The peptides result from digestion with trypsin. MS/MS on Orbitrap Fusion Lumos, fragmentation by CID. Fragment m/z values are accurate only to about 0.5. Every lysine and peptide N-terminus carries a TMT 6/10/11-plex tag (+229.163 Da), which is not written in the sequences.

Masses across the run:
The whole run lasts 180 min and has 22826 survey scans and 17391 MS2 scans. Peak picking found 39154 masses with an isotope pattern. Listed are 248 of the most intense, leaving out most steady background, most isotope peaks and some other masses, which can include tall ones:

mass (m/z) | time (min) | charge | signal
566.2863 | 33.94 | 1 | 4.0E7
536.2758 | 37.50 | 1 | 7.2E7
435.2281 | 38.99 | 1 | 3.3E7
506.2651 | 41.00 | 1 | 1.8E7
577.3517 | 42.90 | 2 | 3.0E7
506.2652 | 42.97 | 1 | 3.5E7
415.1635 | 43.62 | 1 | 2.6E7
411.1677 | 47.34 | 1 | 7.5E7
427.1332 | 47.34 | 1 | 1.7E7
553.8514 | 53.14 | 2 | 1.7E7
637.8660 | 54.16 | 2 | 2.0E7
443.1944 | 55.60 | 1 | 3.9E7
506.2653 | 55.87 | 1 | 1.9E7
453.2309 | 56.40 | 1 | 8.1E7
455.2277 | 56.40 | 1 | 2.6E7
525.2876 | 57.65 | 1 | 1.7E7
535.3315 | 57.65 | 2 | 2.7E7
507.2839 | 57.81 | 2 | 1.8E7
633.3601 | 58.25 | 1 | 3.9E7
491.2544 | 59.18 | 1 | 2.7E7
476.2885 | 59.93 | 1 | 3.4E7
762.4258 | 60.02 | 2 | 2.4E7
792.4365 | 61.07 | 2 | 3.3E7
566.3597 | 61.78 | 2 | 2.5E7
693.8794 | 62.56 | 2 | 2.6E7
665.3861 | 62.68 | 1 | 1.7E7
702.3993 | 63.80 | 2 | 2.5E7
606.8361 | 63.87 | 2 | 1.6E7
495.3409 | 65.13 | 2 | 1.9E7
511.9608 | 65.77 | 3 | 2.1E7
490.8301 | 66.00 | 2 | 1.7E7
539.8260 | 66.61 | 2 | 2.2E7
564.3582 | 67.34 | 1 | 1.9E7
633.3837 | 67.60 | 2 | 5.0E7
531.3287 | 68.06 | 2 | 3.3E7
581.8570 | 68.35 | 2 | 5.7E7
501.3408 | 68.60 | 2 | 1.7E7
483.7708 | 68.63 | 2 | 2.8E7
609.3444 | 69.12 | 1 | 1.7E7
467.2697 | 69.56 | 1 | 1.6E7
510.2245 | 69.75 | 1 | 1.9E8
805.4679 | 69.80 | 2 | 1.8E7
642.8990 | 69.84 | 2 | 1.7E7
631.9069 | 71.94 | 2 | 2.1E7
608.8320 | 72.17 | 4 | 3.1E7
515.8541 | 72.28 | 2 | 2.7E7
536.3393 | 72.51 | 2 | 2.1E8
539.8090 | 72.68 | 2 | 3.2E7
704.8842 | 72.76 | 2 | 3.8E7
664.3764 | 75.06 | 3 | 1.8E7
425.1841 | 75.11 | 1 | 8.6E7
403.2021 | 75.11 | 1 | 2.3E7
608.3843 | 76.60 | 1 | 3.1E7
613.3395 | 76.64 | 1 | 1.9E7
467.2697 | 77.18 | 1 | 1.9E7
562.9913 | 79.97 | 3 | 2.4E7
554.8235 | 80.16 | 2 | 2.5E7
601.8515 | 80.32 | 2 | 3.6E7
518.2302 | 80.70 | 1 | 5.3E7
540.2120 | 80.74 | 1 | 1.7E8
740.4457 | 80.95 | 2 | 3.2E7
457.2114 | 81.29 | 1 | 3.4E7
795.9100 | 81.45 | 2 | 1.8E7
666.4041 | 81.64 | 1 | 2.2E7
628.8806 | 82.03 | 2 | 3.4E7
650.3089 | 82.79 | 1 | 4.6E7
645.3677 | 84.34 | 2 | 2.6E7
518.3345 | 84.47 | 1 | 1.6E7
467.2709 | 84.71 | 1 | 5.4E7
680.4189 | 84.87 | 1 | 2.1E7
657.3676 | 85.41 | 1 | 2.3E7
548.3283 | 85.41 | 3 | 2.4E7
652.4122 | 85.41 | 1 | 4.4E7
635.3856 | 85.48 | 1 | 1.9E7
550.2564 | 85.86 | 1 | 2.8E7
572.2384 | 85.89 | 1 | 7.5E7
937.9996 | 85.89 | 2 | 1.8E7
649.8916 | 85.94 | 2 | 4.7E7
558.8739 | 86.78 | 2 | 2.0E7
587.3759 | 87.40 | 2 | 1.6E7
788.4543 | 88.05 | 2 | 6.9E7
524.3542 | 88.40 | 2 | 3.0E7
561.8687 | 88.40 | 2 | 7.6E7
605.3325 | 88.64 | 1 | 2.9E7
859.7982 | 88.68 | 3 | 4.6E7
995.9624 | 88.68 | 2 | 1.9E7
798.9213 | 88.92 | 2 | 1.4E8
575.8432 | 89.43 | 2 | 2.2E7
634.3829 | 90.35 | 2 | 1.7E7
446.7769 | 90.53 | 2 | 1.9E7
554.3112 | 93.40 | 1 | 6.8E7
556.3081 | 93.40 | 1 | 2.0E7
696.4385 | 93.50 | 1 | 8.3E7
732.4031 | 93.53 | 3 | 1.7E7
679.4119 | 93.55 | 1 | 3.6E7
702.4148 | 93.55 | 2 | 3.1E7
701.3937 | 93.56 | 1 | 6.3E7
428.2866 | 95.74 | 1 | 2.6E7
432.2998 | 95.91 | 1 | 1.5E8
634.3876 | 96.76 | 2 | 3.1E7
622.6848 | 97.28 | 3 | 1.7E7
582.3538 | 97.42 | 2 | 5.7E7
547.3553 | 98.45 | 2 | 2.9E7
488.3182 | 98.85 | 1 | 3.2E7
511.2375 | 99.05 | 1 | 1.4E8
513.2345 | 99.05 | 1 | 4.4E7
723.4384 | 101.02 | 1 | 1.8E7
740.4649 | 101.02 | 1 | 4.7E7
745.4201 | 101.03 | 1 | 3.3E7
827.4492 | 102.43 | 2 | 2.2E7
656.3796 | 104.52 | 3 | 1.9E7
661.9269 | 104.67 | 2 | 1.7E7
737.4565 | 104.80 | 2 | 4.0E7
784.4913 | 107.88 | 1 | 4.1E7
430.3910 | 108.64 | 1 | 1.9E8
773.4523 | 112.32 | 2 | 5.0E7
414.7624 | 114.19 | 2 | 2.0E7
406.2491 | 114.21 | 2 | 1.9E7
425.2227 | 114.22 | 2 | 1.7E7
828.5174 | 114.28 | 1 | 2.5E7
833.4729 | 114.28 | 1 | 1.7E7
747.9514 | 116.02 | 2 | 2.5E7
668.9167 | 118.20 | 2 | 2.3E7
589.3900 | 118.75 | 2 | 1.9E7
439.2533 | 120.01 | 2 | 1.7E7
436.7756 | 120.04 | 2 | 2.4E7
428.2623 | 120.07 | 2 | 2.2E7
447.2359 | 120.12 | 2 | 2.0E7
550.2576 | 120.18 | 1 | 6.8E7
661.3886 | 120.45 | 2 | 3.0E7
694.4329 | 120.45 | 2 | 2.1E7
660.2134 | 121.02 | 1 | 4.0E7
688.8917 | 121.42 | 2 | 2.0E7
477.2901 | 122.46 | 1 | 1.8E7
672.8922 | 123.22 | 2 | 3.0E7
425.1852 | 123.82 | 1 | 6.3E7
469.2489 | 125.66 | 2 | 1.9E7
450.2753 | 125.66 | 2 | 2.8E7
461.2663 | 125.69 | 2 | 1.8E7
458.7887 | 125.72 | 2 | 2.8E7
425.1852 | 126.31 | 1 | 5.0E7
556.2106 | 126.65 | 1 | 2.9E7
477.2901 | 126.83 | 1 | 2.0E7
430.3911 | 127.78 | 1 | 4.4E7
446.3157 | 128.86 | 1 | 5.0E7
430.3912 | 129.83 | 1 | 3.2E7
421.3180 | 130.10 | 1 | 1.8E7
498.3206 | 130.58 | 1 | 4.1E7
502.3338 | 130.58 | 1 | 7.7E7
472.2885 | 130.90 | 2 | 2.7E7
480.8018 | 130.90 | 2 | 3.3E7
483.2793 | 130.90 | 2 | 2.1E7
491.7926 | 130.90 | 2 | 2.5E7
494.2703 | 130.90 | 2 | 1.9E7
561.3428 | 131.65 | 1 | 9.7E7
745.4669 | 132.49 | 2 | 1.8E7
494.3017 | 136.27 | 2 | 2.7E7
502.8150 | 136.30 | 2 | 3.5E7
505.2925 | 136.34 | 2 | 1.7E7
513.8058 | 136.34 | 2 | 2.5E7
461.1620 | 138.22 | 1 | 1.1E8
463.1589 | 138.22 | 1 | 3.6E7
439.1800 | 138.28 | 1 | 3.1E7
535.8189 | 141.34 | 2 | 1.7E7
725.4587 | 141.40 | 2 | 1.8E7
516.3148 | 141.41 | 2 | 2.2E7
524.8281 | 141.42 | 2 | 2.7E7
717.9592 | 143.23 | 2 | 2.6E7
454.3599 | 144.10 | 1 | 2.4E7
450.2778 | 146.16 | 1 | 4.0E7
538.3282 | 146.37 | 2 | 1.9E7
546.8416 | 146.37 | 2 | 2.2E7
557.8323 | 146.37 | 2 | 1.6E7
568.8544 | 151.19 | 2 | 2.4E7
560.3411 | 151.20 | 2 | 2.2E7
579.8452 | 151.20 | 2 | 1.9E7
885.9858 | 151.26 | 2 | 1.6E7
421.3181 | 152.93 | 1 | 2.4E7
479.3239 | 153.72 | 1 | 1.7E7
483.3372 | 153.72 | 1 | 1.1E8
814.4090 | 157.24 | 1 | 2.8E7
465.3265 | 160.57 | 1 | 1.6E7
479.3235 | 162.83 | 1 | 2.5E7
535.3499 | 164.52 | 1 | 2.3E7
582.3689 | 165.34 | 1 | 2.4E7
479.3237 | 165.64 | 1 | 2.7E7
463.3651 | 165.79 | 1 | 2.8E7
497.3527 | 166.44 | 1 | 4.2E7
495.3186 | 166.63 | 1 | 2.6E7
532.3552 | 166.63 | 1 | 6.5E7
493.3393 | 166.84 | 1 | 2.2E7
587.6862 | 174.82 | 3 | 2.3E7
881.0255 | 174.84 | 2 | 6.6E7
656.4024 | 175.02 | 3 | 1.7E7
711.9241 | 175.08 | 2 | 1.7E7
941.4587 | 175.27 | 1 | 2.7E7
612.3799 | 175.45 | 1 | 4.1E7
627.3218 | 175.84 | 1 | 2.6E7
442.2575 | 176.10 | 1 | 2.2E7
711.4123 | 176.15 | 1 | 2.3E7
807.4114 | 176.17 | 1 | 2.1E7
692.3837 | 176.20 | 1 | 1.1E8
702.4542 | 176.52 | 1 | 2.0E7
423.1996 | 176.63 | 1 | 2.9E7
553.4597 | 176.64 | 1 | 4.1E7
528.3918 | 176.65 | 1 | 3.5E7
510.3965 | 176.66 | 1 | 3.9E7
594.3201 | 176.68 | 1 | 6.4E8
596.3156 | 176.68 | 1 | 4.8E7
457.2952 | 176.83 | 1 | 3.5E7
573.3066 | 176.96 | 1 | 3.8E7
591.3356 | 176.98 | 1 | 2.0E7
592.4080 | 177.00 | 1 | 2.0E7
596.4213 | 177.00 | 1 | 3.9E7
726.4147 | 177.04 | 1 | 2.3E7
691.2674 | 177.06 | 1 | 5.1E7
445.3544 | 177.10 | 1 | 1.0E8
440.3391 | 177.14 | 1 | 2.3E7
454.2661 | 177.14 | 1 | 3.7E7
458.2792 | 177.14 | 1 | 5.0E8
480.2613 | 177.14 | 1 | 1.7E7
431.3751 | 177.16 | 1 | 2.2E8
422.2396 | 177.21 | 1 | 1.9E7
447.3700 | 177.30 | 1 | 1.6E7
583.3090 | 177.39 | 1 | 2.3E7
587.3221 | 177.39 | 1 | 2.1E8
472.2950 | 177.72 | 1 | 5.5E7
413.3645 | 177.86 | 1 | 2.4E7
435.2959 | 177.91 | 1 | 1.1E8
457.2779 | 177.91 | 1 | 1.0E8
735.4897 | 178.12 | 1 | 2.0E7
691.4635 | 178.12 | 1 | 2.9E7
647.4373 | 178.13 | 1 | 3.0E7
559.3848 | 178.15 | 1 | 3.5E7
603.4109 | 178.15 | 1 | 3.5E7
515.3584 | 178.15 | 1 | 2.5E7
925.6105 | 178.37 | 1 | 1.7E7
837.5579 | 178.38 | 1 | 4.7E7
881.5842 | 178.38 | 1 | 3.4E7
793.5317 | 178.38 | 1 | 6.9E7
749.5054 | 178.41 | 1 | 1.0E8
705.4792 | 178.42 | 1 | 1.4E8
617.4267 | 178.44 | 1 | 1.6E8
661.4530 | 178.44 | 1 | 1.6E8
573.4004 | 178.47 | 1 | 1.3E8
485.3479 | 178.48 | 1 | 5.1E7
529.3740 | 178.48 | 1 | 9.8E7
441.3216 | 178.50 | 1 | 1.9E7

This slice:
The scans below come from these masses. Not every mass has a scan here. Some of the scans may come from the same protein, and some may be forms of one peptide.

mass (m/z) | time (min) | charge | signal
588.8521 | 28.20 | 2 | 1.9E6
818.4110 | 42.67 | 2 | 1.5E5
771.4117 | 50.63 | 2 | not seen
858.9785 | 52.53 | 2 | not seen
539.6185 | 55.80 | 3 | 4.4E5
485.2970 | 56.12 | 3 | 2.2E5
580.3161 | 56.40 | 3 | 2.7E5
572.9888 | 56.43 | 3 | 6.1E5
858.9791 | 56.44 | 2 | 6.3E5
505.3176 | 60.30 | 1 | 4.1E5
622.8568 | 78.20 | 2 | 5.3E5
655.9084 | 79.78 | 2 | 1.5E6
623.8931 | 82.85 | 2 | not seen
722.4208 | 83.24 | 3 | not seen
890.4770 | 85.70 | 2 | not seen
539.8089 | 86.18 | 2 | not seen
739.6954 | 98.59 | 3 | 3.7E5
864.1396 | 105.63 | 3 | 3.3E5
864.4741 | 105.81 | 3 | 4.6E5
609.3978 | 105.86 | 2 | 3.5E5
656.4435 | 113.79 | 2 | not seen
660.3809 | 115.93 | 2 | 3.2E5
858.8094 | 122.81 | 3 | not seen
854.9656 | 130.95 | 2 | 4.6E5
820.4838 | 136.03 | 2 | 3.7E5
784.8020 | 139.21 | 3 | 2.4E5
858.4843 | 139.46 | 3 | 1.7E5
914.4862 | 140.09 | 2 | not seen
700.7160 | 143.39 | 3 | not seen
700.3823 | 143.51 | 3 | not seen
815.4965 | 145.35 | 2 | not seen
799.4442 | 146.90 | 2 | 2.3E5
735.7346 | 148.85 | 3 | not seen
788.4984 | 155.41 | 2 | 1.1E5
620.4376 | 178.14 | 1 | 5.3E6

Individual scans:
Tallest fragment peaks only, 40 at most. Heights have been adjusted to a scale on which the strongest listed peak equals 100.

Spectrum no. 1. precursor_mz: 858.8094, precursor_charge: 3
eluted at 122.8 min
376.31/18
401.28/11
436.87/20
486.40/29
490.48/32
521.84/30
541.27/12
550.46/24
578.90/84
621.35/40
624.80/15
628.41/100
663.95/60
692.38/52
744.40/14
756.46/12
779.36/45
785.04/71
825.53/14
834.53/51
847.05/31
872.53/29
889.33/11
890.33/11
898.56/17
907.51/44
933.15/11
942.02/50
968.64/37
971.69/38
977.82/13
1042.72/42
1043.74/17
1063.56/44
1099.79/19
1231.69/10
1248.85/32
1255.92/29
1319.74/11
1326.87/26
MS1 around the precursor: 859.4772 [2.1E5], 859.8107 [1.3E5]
Potential peptides:
- SLATAAGAVAGGVAGQGVQSAMNK [0.99]
Matched peaks: 376.31 y1 | 490.48 y2 | 621.35 y3 | 692.38 y4 | 779.36 y5 | 907.51 y6 | 1063.56 y8 | 1248.85 y10 | 1319.74 y11 | 744.40 b6 | 872.53 b8 | 436.87 b8^2 | 971.69 b9 | 486.40 b9^2 | 1042.72 b10 | 1099.79 b11 | 550.46 b11^2 | 578.90 b12^2 | 1255.92 b13 | 628.41 b13^2 | 1326.87 b14 | 663.95 b14^2 | 756.46 b16^2 | 785.04 b17^2 | 834.53 b18^2 | 898.56 b19^2 | 942.02 b20^2 | 977.82 b21^2 | 1231.69 y10-17 | 825.53 b18-18^2 | 933.15 b20-18^2 | 968.64 b21-18^2 | 1043.74 b10 13C

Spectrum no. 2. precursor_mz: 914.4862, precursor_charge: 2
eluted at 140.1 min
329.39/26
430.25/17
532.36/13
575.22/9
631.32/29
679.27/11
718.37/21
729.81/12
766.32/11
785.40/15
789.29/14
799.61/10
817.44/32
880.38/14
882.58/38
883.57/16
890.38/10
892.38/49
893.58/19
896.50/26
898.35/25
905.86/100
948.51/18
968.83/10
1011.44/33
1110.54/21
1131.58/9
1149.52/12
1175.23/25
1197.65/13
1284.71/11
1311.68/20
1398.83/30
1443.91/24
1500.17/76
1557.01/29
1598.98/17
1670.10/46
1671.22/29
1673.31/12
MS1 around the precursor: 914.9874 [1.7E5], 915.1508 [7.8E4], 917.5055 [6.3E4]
Potential peptides:
- VTSNSVMNSFFIPR [0.99]
Matched peaks: 532.36 y4 | 679.27 y5 | 766.32 y6 | 880.38 y7 | 1011.44 y8 | 1110.54 y9 | 1197.65 y10 | 1311.68 y11 | 1398.83 y12 | 329.39 b1 | 430.25 b2 | 631.32 b4 | 718.37 b5 | 817.44 b6 | 948.51 b7 | 1149.52 b9 | 1131.58 b9-18 | 905.86 parent-18^2

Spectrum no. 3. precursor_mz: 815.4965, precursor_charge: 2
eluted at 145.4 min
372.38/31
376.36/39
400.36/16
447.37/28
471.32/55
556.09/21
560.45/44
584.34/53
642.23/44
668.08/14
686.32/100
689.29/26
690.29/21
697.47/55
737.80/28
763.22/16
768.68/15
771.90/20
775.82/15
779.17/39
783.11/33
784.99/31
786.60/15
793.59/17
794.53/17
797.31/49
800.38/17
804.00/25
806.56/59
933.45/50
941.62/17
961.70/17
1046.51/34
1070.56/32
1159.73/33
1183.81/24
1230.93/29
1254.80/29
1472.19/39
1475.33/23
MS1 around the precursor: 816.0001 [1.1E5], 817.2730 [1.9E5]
Potential peptides:
- GLALLDEELAK [0.99]
Matched peaks: 376.36 y1 | 447.37 y2 | 560.45 y3 | 689.29 y4 | 933.45 y6 | 1046.51 y7 | 1159.73 y8 | 1230.93 y9 | 400.36 b2 | 471.32 b3 | 584.34 b4 | 697.47 b5 | 941.62 b7 | 1070.56 b8 | 1183.81 b9 | 1254.80 b10 | 800.38 y5-18 | 372.38 a2 | 806.56 parent-18^2

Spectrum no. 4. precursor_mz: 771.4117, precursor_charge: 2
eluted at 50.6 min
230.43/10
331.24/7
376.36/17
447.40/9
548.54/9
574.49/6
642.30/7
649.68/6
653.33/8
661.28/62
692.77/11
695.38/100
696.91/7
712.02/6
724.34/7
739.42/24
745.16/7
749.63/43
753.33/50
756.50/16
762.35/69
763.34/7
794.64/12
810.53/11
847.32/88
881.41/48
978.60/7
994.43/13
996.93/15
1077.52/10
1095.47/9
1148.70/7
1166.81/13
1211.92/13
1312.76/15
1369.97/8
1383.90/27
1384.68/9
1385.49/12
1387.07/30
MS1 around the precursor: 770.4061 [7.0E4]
Potential peptides:
- TSQDADFTAK [0.99]
Matched peaks: 376.36 y1 | 447.40 y2 | 548.54 y3 | 695.38 y4 | 810.53 y5 | 881.41 y6 | 331.24 b1 | 661.28 b4 | 847.32 b6 | 994.43 b7 | 1095.47 b8 | 978.60 y7-18 | 1077.52 b8-18 | 1148.70 b9-18 | 762.35 parent-18^2

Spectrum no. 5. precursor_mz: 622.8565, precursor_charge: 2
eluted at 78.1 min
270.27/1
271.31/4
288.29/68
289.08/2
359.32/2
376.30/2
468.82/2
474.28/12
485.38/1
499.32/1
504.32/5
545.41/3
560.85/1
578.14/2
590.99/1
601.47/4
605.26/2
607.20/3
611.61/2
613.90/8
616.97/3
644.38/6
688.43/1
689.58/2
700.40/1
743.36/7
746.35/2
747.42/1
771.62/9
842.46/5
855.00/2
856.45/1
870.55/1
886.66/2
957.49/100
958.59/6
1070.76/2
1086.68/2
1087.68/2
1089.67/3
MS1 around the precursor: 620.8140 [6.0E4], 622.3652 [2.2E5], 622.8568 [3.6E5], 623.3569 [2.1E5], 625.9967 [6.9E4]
Potential peptides:
- EDAVVVDLR [0.99]
Matched peaks: 288.29 y2 | 601.47 y5 | 771.62 y7 | 474.28 b2 | 545.41 b3 | 644.38 b4 | 743.36 b5 | 842.46 b6 | 957.49 b7 | 271.31 y2-17 | 613.90 parent-18^2 | 958.59 b7 13C

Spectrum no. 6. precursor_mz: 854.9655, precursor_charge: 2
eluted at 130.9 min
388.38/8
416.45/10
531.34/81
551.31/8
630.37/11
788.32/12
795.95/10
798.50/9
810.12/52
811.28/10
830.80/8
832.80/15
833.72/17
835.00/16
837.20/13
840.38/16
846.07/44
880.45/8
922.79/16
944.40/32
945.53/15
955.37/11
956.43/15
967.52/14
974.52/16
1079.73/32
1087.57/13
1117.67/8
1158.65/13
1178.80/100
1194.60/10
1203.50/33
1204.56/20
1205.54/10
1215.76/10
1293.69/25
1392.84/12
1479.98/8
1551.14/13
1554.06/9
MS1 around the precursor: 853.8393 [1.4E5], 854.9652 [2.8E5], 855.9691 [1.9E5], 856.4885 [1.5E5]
Potential peptides:
- SVDVGTWIAGVGYR [0.99]
Matched peaks: 551.31 y5 | 1079.73 y10 | 1178.80 y11 | 1293.69 y12 | 1392.84 y13 | 416.45 b2 | 531.34 b3 | 630.37 b4 | 788.32 b6 | 974.52 b7 | 1087.57 b8 | 1158.65 b9 | 1215.76 b10 | 956.43 b7-18 | 388.38 a2 | 846.07 parent-18^2

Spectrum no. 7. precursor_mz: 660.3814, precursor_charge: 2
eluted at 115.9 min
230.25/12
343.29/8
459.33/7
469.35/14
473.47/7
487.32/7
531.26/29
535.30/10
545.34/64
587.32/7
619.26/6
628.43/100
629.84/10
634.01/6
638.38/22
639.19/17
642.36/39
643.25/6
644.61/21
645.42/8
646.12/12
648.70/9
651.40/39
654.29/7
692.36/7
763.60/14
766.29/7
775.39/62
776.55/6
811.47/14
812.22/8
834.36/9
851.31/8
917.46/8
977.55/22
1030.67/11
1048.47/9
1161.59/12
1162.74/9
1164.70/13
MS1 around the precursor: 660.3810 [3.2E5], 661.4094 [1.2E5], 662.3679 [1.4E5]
Potential peptides:
- LSDFAATLPR [0.99]
Matched peaks: 628.43 y6 | 775.39 y7 | 977.55 y9 | 343.29 b1 | 545.34 b3 | 692.36 b4 | 763.60 b5 | 834.36 b6 | 1048.47 b8 | 469.35 y4-17 | 917.46 b7-18 | 1030.67 b8-18 | 651.40 parent-18^2 | 776.55 y7 13C

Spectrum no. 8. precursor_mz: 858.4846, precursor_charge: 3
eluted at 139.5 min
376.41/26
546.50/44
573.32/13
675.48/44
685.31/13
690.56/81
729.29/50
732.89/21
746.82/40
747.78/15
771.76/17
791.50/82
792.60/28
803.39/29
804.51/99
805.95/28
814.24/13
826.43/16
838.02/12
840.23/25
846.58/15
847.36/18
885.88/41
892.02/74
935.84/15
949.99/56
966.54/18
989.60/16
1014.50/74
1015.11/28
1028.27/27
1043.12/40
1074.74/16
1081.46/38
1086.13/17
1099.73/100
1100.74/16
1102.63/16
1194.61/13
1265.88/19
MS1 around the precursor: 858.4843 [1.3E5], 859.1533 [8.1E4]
Potential peptides:
- VLHVIPQEYAIDYQEGIK [0.99]
Matched peaks: 376.41 y1 | 546.50 y3 | 675.48 y4 | 803.39 y5 | 966.54 y6 | 1081.46 y7 | 1194.61 y8 | 1265.88 y9 | 892.02 y13^2 | 791.50 b5 | 573.32 b8^2 | 690.56 b10^2 | 746.82 b11^2 | 804.51 b12^2 | 885.88 b13^2 | 949.99 b14^2 | 1014.50 b15^2 | 1043.12 b16^2 | 1099.73 b17^2 | 792.60 b5 13C

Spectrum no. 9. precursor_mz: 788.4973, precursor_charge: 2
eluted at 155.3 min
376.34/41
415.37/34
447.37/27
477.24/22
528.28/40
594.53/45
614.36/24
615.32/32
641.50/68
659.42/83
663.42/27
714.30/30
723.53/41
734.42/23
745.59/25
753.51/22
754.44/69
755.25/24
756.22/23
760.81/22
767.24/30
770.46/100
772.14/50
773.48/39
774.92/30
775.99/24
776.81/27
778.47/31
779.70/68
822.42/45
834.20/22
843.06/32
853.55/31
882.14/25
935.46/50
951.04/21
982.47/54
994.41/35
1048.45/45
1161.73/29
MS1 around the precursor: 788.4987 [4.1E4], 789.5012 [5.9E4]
Potential peptides:
- NAILIVEFAK [0.99]
Matched peaks: 376.34 y1 | 447.37 y2 | 594.53 y3 | 723.53 y4 | 822.42 y5 | 935.46 y6 | 1048.45 y7 | 1161.73 y8 | 415.37 b2 | 528.28 b3 | 641.50 b4 | 754.44 b5 | 853.55 b6 | 982.47 b7 | 779.70 parent-18^2 | 755.25 b5 13C

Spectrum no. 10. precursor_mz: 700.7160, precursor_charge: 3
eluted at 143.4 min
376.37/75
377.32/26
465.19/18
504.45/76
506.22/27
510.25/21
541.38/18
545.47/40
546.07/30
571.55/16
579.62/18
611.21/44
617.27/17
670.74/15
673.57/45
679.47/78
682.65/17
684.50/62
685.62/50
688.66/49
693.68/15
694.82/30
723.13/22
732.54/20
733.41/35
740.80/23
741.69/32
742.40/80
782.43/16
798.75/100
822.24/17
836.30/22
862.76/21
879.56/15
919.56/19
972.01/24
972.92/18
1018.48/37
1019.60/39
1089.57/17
Potential peptides:
- LVSNEFVAMM[+15.9949]DLQK selected as M+1 [0.95]
Matched peaks: 376.37 y1 | 504.45 y2 | 617.27 y3 | 732.54 y4 | 879.56 y5 | 541.38 y7^2 | 919.56 b6 | 1018.48 b7 | 510.25 b7^2 | 1089.57 b8 | 545.47 b8^2 | 611.21 b9^2 | 684.50 b10^2 | 741.69 b11^2 | 798.75 b12^2 | 862.76 b13^2 | 694.82 parent-18^3 | 377.32 y1 13C

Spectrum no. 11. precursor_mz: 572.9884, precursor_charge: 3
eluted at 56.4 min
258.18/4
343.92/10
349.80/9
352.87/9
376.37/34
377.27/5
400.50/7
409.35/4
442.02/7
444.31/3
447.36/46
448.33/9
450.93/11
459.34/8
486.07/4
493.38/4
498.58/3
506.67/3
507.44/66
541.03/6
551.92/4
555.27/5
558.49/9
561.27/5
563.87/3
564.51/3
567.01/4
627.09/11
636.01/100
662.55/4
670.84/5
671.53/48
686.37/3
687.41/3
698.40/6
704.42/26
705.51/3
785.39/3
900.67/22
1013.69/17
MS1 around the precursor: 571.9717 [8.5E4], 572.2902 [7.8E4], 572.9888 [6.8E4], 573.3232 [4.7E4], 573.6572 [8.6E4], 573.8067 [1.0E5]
Potential peptides:
- GATPAASDIQEAK [0.99]
Matched peaks: 376.37 y1 | 447.36 y2 | 704.42 y4 | 352.87 y4^2 | 409.35 y5^2 | 459.34 b3 | 698.40 b6 | 349.80 b6^2 | 785.39 b7 | 900.67 b8 | 450.93 b8^2 | 1013.69 b9 | 507.44 b9^2 | 636.01 b11^2 | 671.53 b12^2 | 558.49 y3-18 | 686.37 y4-18 | 687.41 y4-17 | 627.09 b11-18^2 | 662.55 b12-18^2 | 377.27 y1 13C | 448.33 y2 13C | 705.51 y4 13C

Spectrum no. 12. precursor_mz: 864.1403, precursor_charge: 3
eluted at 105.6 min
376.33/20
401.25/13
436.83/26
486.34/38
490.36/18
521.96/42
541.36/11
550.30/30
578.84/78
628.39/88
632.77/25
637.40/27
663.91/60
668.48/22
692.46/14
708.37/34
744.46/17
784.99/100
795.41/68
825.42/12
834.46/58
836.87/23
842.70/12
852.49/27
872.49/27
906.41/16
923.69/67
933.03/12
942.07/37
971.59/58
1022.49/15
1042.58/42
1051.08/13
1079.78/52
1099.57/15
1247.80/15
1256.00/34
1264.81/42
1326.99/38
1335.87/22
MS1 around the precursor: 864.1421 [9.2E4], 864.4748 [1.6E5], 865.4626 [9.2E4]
Relative to scan 1, the neutral mass is about 15.99 Da heavier. Shared peaks include scan 1's b13^2, b14, b14^2, b17^2, b18^2, b20^2, y1 and y2. Moved by the same mass: that scan's y3 to 637.40, y4 to 708.37, y5 to 795.41, y6 to 923.69, y8 to 1079.78.
Potential peptides:
- SLATAAGAVAGGVAGQGVQSAM[+15.9949]NK [0.99]
Matched peaks: 376.33 y1 | 490.36 y2 | 637.40 y3 | 708.37 y4 | 795.41 y5 | 923.69 y6 | 1022.49 y7 | 1079.78 y8 | 1264.81 y10 | 632.77 y10^2 | 1335.87 y11 | 668.48 y11^2 | 744.46 b6 | 401.25 b7^2 | 872.49 b8 | 436.83 b8^2 | 971.59 b9 | 1042.58 b10 | 578.84 b12^2 | 1256.00 b13 | 628.39 b13^2 | 1326.99 b14 | 663.91 b14^2 | 692.46 b15^2 | 784.99 b17^2 | 834.46 b18^2 | 942.07 b20^2 | 1051.08 b22^2 | 906.41 y6-17 | 1247.80 y10-17 | 825.42 b18-18^2 | 933.03 b20-18^2

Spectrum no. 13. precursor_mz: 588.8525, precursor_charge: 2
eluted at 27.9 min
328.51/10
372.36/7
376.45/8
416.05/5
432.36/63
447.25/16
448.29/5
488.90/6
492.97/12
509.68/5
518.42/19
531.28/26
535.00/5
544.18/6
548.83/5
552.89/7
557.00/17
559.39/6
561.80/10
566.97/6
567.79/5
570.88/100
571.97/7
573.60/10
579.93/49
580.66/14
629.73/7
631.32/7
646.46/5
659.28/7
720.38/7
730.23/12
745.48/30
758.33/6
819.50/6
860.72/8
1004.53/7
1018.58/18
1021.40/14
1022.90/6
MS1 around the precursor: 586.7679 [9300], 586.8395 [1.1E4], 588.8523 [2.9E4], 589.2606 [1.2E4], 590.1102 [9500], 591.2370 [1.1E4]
Potential peptides:
- SDVQAAK [0.99]
Matched peaks: 376.45 y1 | 447.25 y2 | 518.42 y3 | 646.46 y4 | 745.48 y5 | 860.72 y6 | 432.36 b2 | 531.28 b3 | 659.28 b4 | 730.23 b5 | 631.32 a4 | 579.93 parent-18^2 | 580.66 parent-17^2 | 448.29 y2 13C

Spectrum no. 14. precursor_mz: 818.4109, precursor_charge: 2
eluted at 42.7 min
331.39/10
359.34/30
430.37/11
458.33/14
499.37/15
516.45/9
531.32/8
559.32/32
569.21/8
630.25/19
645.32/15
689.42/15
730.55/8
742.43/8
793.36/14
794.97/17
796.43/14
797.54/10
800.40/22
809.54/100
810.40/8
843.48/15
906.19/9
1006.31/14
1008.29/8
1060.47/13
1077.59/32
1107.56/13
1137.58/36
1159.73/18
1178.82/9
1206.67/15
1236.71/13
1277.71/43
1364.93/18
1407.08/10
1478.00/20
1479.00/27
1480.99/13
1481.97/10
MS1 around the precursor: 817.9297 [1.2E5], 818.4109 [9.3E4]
Potential peptides:
- EAEAYTNEVQPR [0.99]
Matched peaks: 499.37 y4 | 742.43 y6 | 843.48 y7 | 1077.59 y9 | 1206.67 y10 | 1277.71 y11 | 359.34 b1 | 430.37 b2 | 559.32 b3 | 630.25 b4 | 793.36 b5 | 1137.58 b8 | 1236.71 b9 | 1060.47 y9-17 | 331.39 a1 | 531.32 a3 | 809.54 parent-18^2

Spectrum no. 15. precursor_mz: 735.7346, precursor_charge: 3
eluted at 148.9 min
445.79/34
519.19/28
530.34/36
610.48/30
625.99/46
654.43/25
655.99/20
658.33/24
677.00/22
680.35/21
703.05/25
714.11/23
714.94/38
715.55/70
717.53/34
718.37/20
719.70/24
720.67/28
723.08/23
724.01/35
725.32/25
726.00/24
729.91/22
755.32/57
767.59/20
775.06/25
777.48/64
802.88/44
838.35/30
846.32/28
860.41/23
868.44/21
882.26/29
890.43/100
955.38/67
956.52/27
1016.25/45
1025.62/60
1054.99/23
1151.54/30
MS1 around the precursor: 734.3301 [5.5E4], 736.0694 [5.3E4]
Potential peptides:
- GTPYEIFNVSLTQTLHR [0.99]
Matched peaks: 654.43 y5 | 755.32 y6 | 868.44 y7 | 955.38 y8 | 658.33 y11^2 | 714.94 y12^2 | 777.48 b5 | 890.43 b6 | 1151.54 b8 | 625.99 b9^2 | 726.00 b11^2 | 1016.25 b16^2 | 767.59 b12-18^2 | 729.91 parent-18^3 | 956.52 y8 13C

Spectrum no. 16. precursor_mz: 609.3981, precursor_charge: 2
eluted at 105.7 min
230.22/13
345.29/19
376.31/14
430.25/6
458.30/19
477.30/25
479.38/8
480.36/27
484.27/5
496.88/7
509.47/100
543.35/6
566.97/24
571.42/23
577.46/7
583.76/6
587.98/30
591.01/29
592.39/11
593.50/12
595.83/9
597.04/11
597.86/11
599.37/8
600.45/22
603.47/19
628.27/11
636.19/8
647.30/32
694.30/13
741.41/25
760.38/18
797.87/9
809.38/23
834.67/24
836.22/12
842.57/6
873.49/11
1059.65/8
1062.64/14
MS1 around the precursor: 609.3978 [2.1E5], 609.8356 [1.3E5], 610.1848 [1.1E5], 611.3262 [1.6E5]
Potential peptides:
- DLLGITK [0.99]
Matched peaks: 376.31 y1 | 477.30 y2 | 647.30 y4 | 760.38 y5 | 873.49 y6 | 345.29 b1 | 458.30 b2 | 571.42 b3 | 628.27 b4 | 741.41 b5 | 842.57 b6 | 430.25 a2 | 543.35 a3 | 600.45 parent-18^2

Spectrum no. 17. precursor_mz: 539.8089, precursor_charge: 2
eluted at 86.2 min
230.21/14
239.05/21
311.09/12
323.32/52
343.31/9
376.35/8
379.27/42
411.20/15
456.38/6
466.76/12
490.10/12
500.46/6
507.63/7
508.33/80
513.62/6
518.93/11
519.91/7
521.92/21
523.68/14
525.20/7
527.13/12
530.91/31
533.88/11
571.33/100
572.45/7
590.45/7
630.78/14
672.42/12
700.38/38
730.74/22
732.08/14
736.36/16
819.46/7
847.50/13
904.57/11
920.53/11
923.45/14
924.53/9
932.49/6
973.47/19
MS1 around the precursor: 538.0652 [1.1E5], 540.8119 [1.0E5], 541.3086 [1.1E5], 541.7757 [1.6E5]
Potential peptides:
- LIDEFGR [0.99]
Matched peaks: 379.27 y3 | 508.33 y4 | 736.36 y6 | 343.31 b1 | 456.38 b2 | 571.33 b3 | 700.38 b4 | 847.50 b5 | 904.57 b6 | 672.42 a4 | 819.46 a5 | 530.91 parent-18^2 | 572.45 b3 13C

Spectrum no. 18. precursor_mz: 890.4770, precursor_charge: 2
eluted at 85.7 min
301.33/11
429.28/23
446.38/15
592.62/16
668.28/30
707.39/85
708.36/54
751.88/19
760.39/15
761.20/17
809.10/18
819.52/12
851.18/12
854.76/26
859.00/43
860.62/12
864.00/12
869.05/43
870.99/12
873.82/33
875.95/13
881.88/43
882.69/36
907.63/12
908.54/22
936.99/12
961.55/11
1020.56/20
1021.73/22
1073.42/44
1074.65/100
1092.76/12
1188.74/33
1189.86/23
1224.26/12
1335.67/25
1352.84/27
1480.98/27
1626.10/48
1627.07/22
Potential peptides:
- AQYDTVLANEVTAR [0.99]
Matched peaks: 446.38 y4 | 760.39 y7 | 873.82 y8 | 1073.42 y10 | 1188.74 y11 | 301.33 b1 | 429.28 b2 | 592.62 b3 | 707.39 b4 | 907.63 b6 | 1020.56 b7 | 1074.65 b8-17 | 881.88 parent-18^2 | 1189.86 y11 13C

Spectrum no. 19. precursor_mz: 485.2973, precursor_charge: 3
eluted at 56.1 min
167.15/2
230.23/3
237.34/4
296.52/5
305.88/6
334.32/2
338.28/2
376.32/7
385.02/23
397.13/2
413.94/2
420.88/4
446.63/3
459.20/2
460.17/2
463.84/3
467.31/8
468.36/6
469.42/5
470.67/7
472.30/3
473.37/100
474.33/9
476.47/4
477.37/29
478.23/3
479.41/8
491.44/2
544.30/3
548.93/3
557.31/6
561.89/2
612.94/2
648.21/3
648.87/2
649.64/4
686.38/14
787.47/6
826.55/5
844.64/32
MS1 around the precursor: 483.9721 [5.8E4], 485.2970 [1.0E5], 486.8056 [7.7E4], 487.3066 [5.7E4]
Potential peptides:
- TLIETGHPK [0.99]
Matched peaks: 376.32 y1 | 473.37 y2 | 334.32 y4^2 | 385.02 y5^2 | 557.31 b3 | 686.38 b4 | 787.47 b5 | 844.64 b6 | 491.44 b7^2 | 826.55 b6-18 | 479.41 parent-18^3 | 474.33 y2 13C

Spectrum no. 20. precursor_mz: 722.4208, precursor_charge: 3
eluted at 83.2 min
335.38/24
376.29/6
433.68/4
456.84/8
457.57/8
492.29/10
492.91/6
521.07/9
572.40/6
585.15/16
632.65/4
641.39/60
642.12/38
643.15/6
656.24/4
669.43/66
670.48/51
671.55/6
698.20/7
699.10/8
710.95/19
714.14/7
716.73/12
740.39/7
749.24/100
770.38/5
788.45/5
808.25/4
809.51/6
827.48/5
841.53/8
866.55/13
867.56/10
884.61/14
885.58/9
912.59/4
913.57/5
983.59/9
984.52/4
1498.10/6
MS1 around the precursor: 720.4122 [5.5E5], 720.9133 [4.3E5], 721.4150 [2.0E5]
Potential peptides:
- AQNAQVAAGQLGGTPPVK [0.99]
Matched peaks: 376.29 y1 | 572.40 y3 | 669.43 y4 | 335.38 y4^2 | 770.38 y5 | 827.48 y6 | 884.61 y7 | 841.53 b6 | 912.59 b7 | 456.84 b7^2 | 983.59 b8 | 492.29 b8^2 | 521.07 b9^2 | 585.15 b10^2 | 641.39 b11^2 | 749.24 b14^2 | 809.51 y6-18 | 866.55 y7-18 | 632.65 b11-18^2 | 788.45 b15-18^2 | 716.73 parent-18^3 | 885.58 y7 13C | 984.52 b8 13C

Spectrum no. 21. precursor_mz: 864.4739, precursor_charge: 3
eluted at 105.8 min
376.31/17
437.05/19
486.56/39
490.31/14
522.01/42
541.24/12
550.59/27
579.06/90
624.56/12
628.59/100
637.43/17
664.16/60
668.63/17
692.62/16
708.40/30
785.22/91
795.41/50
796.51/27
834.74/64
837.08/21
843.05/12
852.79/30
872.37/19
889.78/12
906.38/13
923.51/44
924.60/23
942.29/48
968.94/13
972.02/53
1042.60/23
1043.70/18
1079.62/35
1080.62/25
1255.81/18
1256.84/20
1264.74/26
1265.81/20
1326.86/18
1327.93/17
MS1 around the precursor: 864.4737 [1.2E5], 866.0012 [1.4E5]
Potential peptides:
- SLATAAGAVAGGVAGQGVQSAM[+15.9949]NK selected as M+1 [0.90]
Matched peaks: 376.31 y1 | 490.31 y2 | 637.43 y3 | 708.40 y4 | 795.41 y5 | 923.51 y6 | 1079.62 y8 | 1264.74 y10 | 668.63 y11^2 | 872.37 b8 | 1042.60 b10 | 522.01 b10^2 | 579.06 b12^2 | 1255.81 b13 | 628.59 b13^2 | 1326.86 b14 | 664.16 b14^2 | 692.62 b15^2 | 785.22 b17^2 | 834.74 b18^2 | 942.29 b20^2 | 906.38 y6-17 | 889.78 b19-18^2 | 796.51 y5 13C | 924.60 y6 13C | 1043.70 b10 13C | 1080.62 y8 13C | 1265.81 y10 13C | 1327.93 b14 13C

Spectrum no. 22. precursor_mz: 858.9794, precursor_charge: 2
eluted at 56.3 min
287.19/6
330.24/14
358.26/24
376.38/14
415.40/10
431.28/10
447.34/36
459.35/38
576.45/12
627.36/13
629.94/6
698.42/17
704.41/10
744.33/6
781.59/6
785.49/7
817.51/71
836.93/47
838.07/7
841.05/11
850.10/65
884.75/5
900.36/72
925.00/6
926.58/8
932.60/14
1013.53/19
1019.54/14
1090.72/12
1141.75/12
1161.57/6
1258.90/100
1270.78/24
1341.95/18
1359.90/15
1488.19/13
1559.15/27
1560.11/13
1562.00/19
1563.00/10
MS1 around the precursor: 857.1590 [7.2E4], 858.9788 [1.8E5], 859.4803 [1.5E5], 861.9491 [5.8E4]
Same neutral mass as scan 11, at another charge and at about the same time. The peaks in common include that scan's b3, b6, b7, b8, b9, y1, y2 and y4.
Potential peptides:
- GATPAASDIQEAK [0.99]
Matched peaks: 376.38 y1 | 447.34 y2 | 576.45 y3 | 704.41 y4 | 817.51 y5 | 932.60 y6 | 1019.54 y7 | 1090.72 y8 | 1161.57 y9 | 1258.90 y10 | 629.94 y10^2 | 1359.90 y11 | 287.19 b1 | 358.26 b2 | 459.35 b3 | 627.36 b5 | 698.42 b6 | 785.49 b7 | 900.36 b8 | 1013.53 b9 | 1141.75 b10 | 1270.78 b11 | 1341.95 b12 | 330.24 a2 | 431.28 a3 | 850.10 parent-18^2

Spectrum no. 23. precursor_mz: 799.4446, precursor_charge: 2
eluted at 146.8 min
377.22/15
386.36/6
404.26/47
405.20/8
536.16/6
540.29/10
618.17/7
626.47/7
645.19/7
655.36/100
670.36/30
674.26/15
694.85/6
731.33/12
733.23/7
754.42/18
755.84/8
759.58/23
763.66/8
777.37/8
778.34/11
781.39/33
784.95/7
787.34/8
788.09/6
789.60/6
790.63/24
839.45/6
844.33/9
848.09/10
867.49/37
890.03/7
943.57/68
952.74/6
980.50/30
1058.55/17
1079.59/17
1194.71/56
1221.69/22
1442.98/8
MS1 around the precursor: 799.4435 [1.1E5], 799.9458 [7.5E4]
Potential peptides:
- FYDVLLVDTAGR [0.99]
Matched peaks: 404.26 y4 | 731.33 y7 | 844.33 y8 | 943.57 y9 | 1058.55 y10 | 1221.69 y11 | 377.22 b1 | 540.29 b2 | 655.36 b3 | 754.42 b4 | 867.49 b5 | 980.50 b6 | 1079.59 b7 | 1194.71 b8 | 386.36 y4-18 | 839.45 a5 | 790.63 parent-18^2 | 405.20 y4 13C

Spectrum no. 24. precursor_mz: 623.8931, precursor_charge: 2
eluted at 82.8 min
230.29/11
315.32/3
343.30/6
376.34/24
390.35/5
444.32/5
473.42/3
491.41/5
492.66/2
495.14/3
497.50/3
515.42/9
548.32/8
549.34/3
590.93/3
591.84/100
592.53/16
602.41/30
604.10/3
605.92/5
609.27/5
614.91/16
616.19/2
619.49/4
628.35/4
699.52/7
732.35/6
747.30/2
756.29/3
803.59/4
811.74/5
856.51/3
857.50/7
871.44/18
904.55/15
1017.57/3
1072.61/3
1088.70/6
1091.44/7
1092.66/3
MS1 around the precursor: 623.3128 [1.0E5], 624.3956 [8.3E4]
Potential peptides:
- ITALAGDK [0.99]
Matched peaks: 376.34 y1 | 491.41 y2 | 548.32 y3 | 619.49 y4 | 803.59 y6 | 904.55 y7 | 343.30 b1 | 444.32 b2 | 515.42 b3 | 628.35 b4 | 699.52 b5 | 871.44 b7 | 473.42 y2-18 | 602.41 y4-17 | 497.50 b3-18 | 315.32 a1 | 614.91 parent-18^2 | 549.34 y3 13C

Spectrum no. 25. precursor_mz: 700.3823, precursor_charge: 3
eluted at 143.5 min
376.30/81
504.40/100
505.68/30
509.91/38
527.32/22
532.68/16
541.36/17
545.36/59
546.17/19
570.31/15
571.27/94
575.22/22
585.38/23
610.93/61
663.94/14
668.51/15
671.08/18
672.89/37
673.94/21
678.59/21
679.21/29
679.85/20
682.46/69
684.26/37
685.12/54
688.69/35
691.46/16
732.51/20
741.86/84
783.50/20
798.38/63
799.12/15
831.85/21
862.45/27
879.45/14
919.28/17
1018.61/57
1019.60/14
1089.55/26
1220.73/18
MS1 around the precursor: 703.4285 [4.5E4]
Potential peptides:
- LVSNEFVAMM[+15.9949]DLQK [0.99]
Matched peaks: 376.30 y1 | 504.40 y2 | 732.51 y4 | 541.36 y7^2 | 1018.61 b7 | 509.91 b7^2 | 1089.55 b8 | 545.36 b8^2 | 1220.73 b9 | 610.93 b9^2 | 684.26 b10^2 | 741.86 b11^2 | 798.38 b12^2 | 862.45 b13^2 or y5-17 | 1019.60 b7 13C

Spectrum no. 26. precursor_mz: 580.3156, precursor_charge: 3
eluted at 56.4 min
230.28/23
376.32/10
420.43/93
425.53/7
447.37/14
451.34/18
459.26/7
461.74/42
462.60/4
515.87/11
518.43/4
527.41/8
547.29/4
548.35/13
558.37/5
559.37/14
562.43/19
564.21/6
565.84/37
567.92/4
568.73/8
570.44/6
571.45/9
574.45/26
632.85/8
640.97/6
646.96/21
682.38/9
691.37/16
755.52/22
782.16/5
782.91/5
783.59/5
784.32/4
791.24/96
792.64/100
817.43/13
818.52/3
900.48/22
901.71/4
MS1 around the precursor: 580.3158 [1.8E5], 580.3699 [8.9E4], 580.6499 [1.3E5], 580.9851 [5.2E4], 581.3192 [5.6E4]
Potential peptides:
- GATPAASDIQEAK with a sodium ion in place of a proton (+21.982 Da) (unlocalised) [0.40]
- none of these [0.60]
Matched peaks: 376.32 y1 | 447.37 y2 | 817.43 y5 | 640.97 y10^2 | 691.37 y11^2 | 459.26 b3 | 230.28 b3^2 | 461.74 b8^2 | 518.43 b9^2 | 646.96 b11^2 | 558.37 y3-18 | 559.37 y3-17 | 682.38 b12^2 or y11-18^2 | 574.45 parent-18^3 | 818.52 y5 13C

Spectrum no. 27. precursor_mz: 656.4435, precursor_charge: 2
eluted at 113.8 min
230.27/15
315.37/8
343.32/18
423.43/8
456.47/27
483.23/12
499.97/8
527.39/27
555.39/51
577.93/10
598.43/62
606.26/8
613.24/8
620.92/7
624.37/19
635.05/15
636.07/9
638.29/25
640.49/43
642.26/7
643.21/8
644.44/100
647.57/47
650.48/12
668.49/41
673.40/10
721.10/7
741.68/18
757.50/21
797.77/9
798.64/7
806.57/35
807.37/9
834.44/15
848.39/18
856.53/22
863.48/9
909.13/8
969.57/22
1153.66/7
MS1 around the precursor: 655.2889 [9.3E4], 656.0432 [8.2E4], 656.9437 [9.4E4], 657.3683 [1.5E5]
Potential peptides:
- IIVIPNGK [0.98]
Matched peaks: 644.44 y4 | 757.50 y5 | 856.53 y6 | 969.57 y7 | 343.32 b1 | 456.47 b2 | 555.39 b3 | 668.49 b4 | 650.48 b4-18 | 315.37 a1 | 527.39 a3 | 640.49 a4 | 647.57 parent-18^2

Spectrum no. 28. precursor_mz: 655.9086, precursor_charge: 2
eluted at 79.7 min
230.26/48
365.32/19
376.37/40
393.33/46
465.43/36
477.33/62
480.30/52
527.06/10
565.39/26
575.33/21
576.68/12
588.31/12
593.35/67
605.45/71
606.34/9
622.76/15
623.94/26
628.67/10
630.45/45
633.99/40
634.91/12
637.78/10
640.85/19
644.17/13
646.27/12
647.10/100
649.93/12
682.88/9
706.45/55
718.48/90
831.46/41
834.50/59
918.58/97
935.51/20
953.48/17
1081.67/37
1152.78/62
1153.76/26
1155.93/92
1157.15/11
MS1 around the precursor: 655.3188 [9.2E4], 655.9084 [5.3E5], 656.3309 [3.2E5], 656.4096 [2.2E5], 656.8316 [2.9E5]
Potential peptides:
- YSIIQTK [0.99]
Matched peaks: 376.37 y1 | 477.33 y2 | 605.45 y3 | 718.48 y4 | 831.46 y5 | 918.58 y6 | 393.33 b1 | 480.30 b2 | 593.35 b3 | 706.45 b4 | 834.50 b5 | 935.51 b6 | 588.31 y3-17 | 575.33 b3-18 | 365.32 a1 | 565.39 a3 | 647.10 parent-18^2 | 606.34 y3 13C

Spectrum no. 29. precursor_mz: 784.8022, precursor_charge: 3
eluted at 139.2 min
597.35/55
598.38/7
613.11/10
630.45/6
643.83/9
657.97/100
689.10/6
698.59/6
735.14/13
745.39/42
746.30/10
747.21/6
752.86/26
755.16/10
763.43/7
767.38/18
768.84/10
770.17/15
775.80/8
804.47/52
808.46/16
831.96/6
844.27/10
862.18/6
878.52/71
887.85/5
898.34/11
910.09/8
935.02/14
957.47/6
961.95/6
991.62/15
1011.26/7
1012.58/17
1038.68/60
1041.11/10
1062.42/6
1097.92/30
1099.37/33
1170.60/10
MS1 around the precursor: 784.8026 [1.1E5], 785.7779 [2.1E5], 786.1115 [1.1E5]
Potential peptides:
- VTAEDVLKPGTADILVPR [0.99]
Matched peaks: 597.35 y5 | 1038.68 y10 | 698.59 y11^2 | 755.16 y12^2 | 804.47 y13^2 | 862.18 y14^2 | 961.95 y16^2 | 1012.58 y17^2 | 630.45 b4 | 745.39 b5 | 844.27 b6 | 957.47 b7 | 657.97 b8^2 | 735.14 b10^2 | 878.52 b13^2 | 935.02 b14^2 | 991.62 b15^2 | 1041.11 b16^2 | 598.38 y5 13C | 746.30 b5 13C

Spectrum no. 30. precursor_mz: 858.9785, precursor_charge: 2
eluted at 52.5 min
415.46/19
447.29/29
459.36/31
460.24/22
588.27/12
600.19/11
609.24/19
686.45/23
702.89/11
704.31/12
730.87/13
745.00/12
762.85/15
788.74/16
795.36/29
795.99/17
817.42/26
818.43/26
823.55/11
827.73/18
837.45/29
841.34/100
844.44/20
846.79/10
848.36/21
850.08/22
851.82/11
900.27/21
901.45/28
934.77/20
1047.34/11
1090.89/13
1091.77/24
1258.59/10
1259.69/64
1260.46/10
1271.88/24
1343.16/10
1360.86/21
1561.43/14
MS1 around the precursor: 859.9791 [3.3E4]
The same neutral mass as scan 11, at another charge, but 4 min earlier. Shared peaks include that scan's b3, b8, y2 and y4.
Potential peptides:
- GATPAASDIQEAK [0.90]
Matched peaks: 447.29 y2 | 704.31 y4 | 817.42 y5 | 1258.59 y10 | 459.36 b3 | 900.27 b8 | 686.45 y4-18 | 609.24 b5-18 | 850.08 parent-18^2

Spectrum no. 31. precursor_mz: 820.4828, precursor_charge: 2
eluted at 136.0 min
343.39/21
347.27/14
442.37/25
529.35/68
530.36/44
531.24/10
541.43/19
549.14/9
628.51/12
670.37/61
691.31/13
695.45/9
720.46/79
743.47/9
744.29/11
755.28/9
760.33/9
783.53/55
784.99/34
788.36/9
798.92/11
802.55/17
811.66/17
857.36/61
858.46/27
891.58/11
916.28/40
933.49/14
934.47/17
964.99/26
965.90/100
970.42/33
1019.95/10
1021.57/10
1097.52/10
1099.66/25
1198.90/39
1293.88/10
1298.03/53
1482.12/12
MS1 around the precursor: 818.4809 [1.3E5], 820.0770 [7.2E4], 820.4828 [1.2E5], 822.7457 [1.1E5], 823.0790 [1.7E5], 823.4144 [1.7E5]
Potential peptides:
- IVVELPGIQDTAR [0.99]
Matched peaks: 347.27 y3 | 760.33 y7 | 857.36 y8 | 970.42 y9 | 1099.66 y10 | 1198.90 y11 | 1298.03 y12 | 343.39 b1 | 442.37 b2 | 541.43 b3 | 670.37 b4 | 783.53 b5 | 1293.88 b10 | 743.47 y7-17 | 811.66 parent-18^2 | 858.46 y8 13C

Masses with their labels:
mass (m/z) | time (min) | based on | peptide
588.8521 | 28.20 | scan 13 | SDVQAAK
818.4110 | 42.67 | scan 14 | EAEAYTNEVQPR
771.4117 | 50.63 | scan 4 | TSQDADFTAK
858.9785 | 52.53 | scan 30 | GATPAASDIQEAK
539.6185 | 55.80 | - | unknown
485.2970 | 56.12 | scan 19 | TLIETGHPK
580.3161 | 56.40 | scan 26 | GATPAASDIQEAK + a sodium ion in place of a proton (+21.982 Da) (site open) (only a guess)
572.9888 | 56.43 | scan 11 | GATPAASDIQEAK
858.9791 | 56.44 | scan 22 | GATPAASDIQEAK
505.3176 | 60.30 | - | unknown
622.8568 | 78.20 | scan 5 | EDAVVVDLR
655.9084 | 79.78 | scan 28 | YSIIQTK
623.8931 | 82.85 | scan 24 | ITALAGDK
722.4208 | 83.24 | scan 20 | AQNAQVAAGQLGGTPPVK
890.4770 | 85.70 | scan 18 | AQYDTVLANEVTAR
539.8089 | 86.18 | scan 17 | LIDEFGR
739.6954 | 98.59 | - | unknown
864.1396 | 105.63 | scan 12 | SLATAAGAVAGGVAGQGVQSAM[+15.9949]NK
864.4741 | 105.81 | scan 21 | SLATAAGAVAGGVAGQGVQSAM[+15.9949]NK selected as M+1
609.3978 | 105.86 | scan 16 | DLLGITK
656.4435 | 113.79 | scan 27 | IIVIPNGK
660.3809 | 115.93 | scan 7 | LSDFAATLPR
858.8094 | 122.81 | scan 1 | SLATAAGAVAGGVAGQGVQSAMNK
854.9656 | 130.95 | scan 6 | SVDVGTWIAGVGYR
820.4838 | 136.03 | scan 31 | IVVELPGIQDTAR
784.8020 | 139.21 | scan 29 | VTAEDVLKPGTADILVPR
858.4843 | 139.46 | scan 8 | VLHVIPQEYAIDYQEGIK
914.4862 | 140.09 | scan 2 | VTSNSVMNSFFIPR
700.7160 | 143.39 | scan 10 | LVSNEFVAMM[+15.9949]DLQK selected as M+1
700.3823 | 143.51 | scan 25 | LVSNEFVAMM[+15.9949]DLQK
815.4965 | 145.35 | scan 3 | GLALLDEELAK
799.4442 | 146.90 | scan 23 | FYDVLLVDTAGR
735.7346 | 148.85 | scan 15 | GTPYEIFNVSLTQTLHR
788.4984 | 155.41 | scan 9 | NAILIVEFAK
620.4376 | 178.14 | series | probably a PEG-type polymer or detergent, one of a series with steps of C2H4O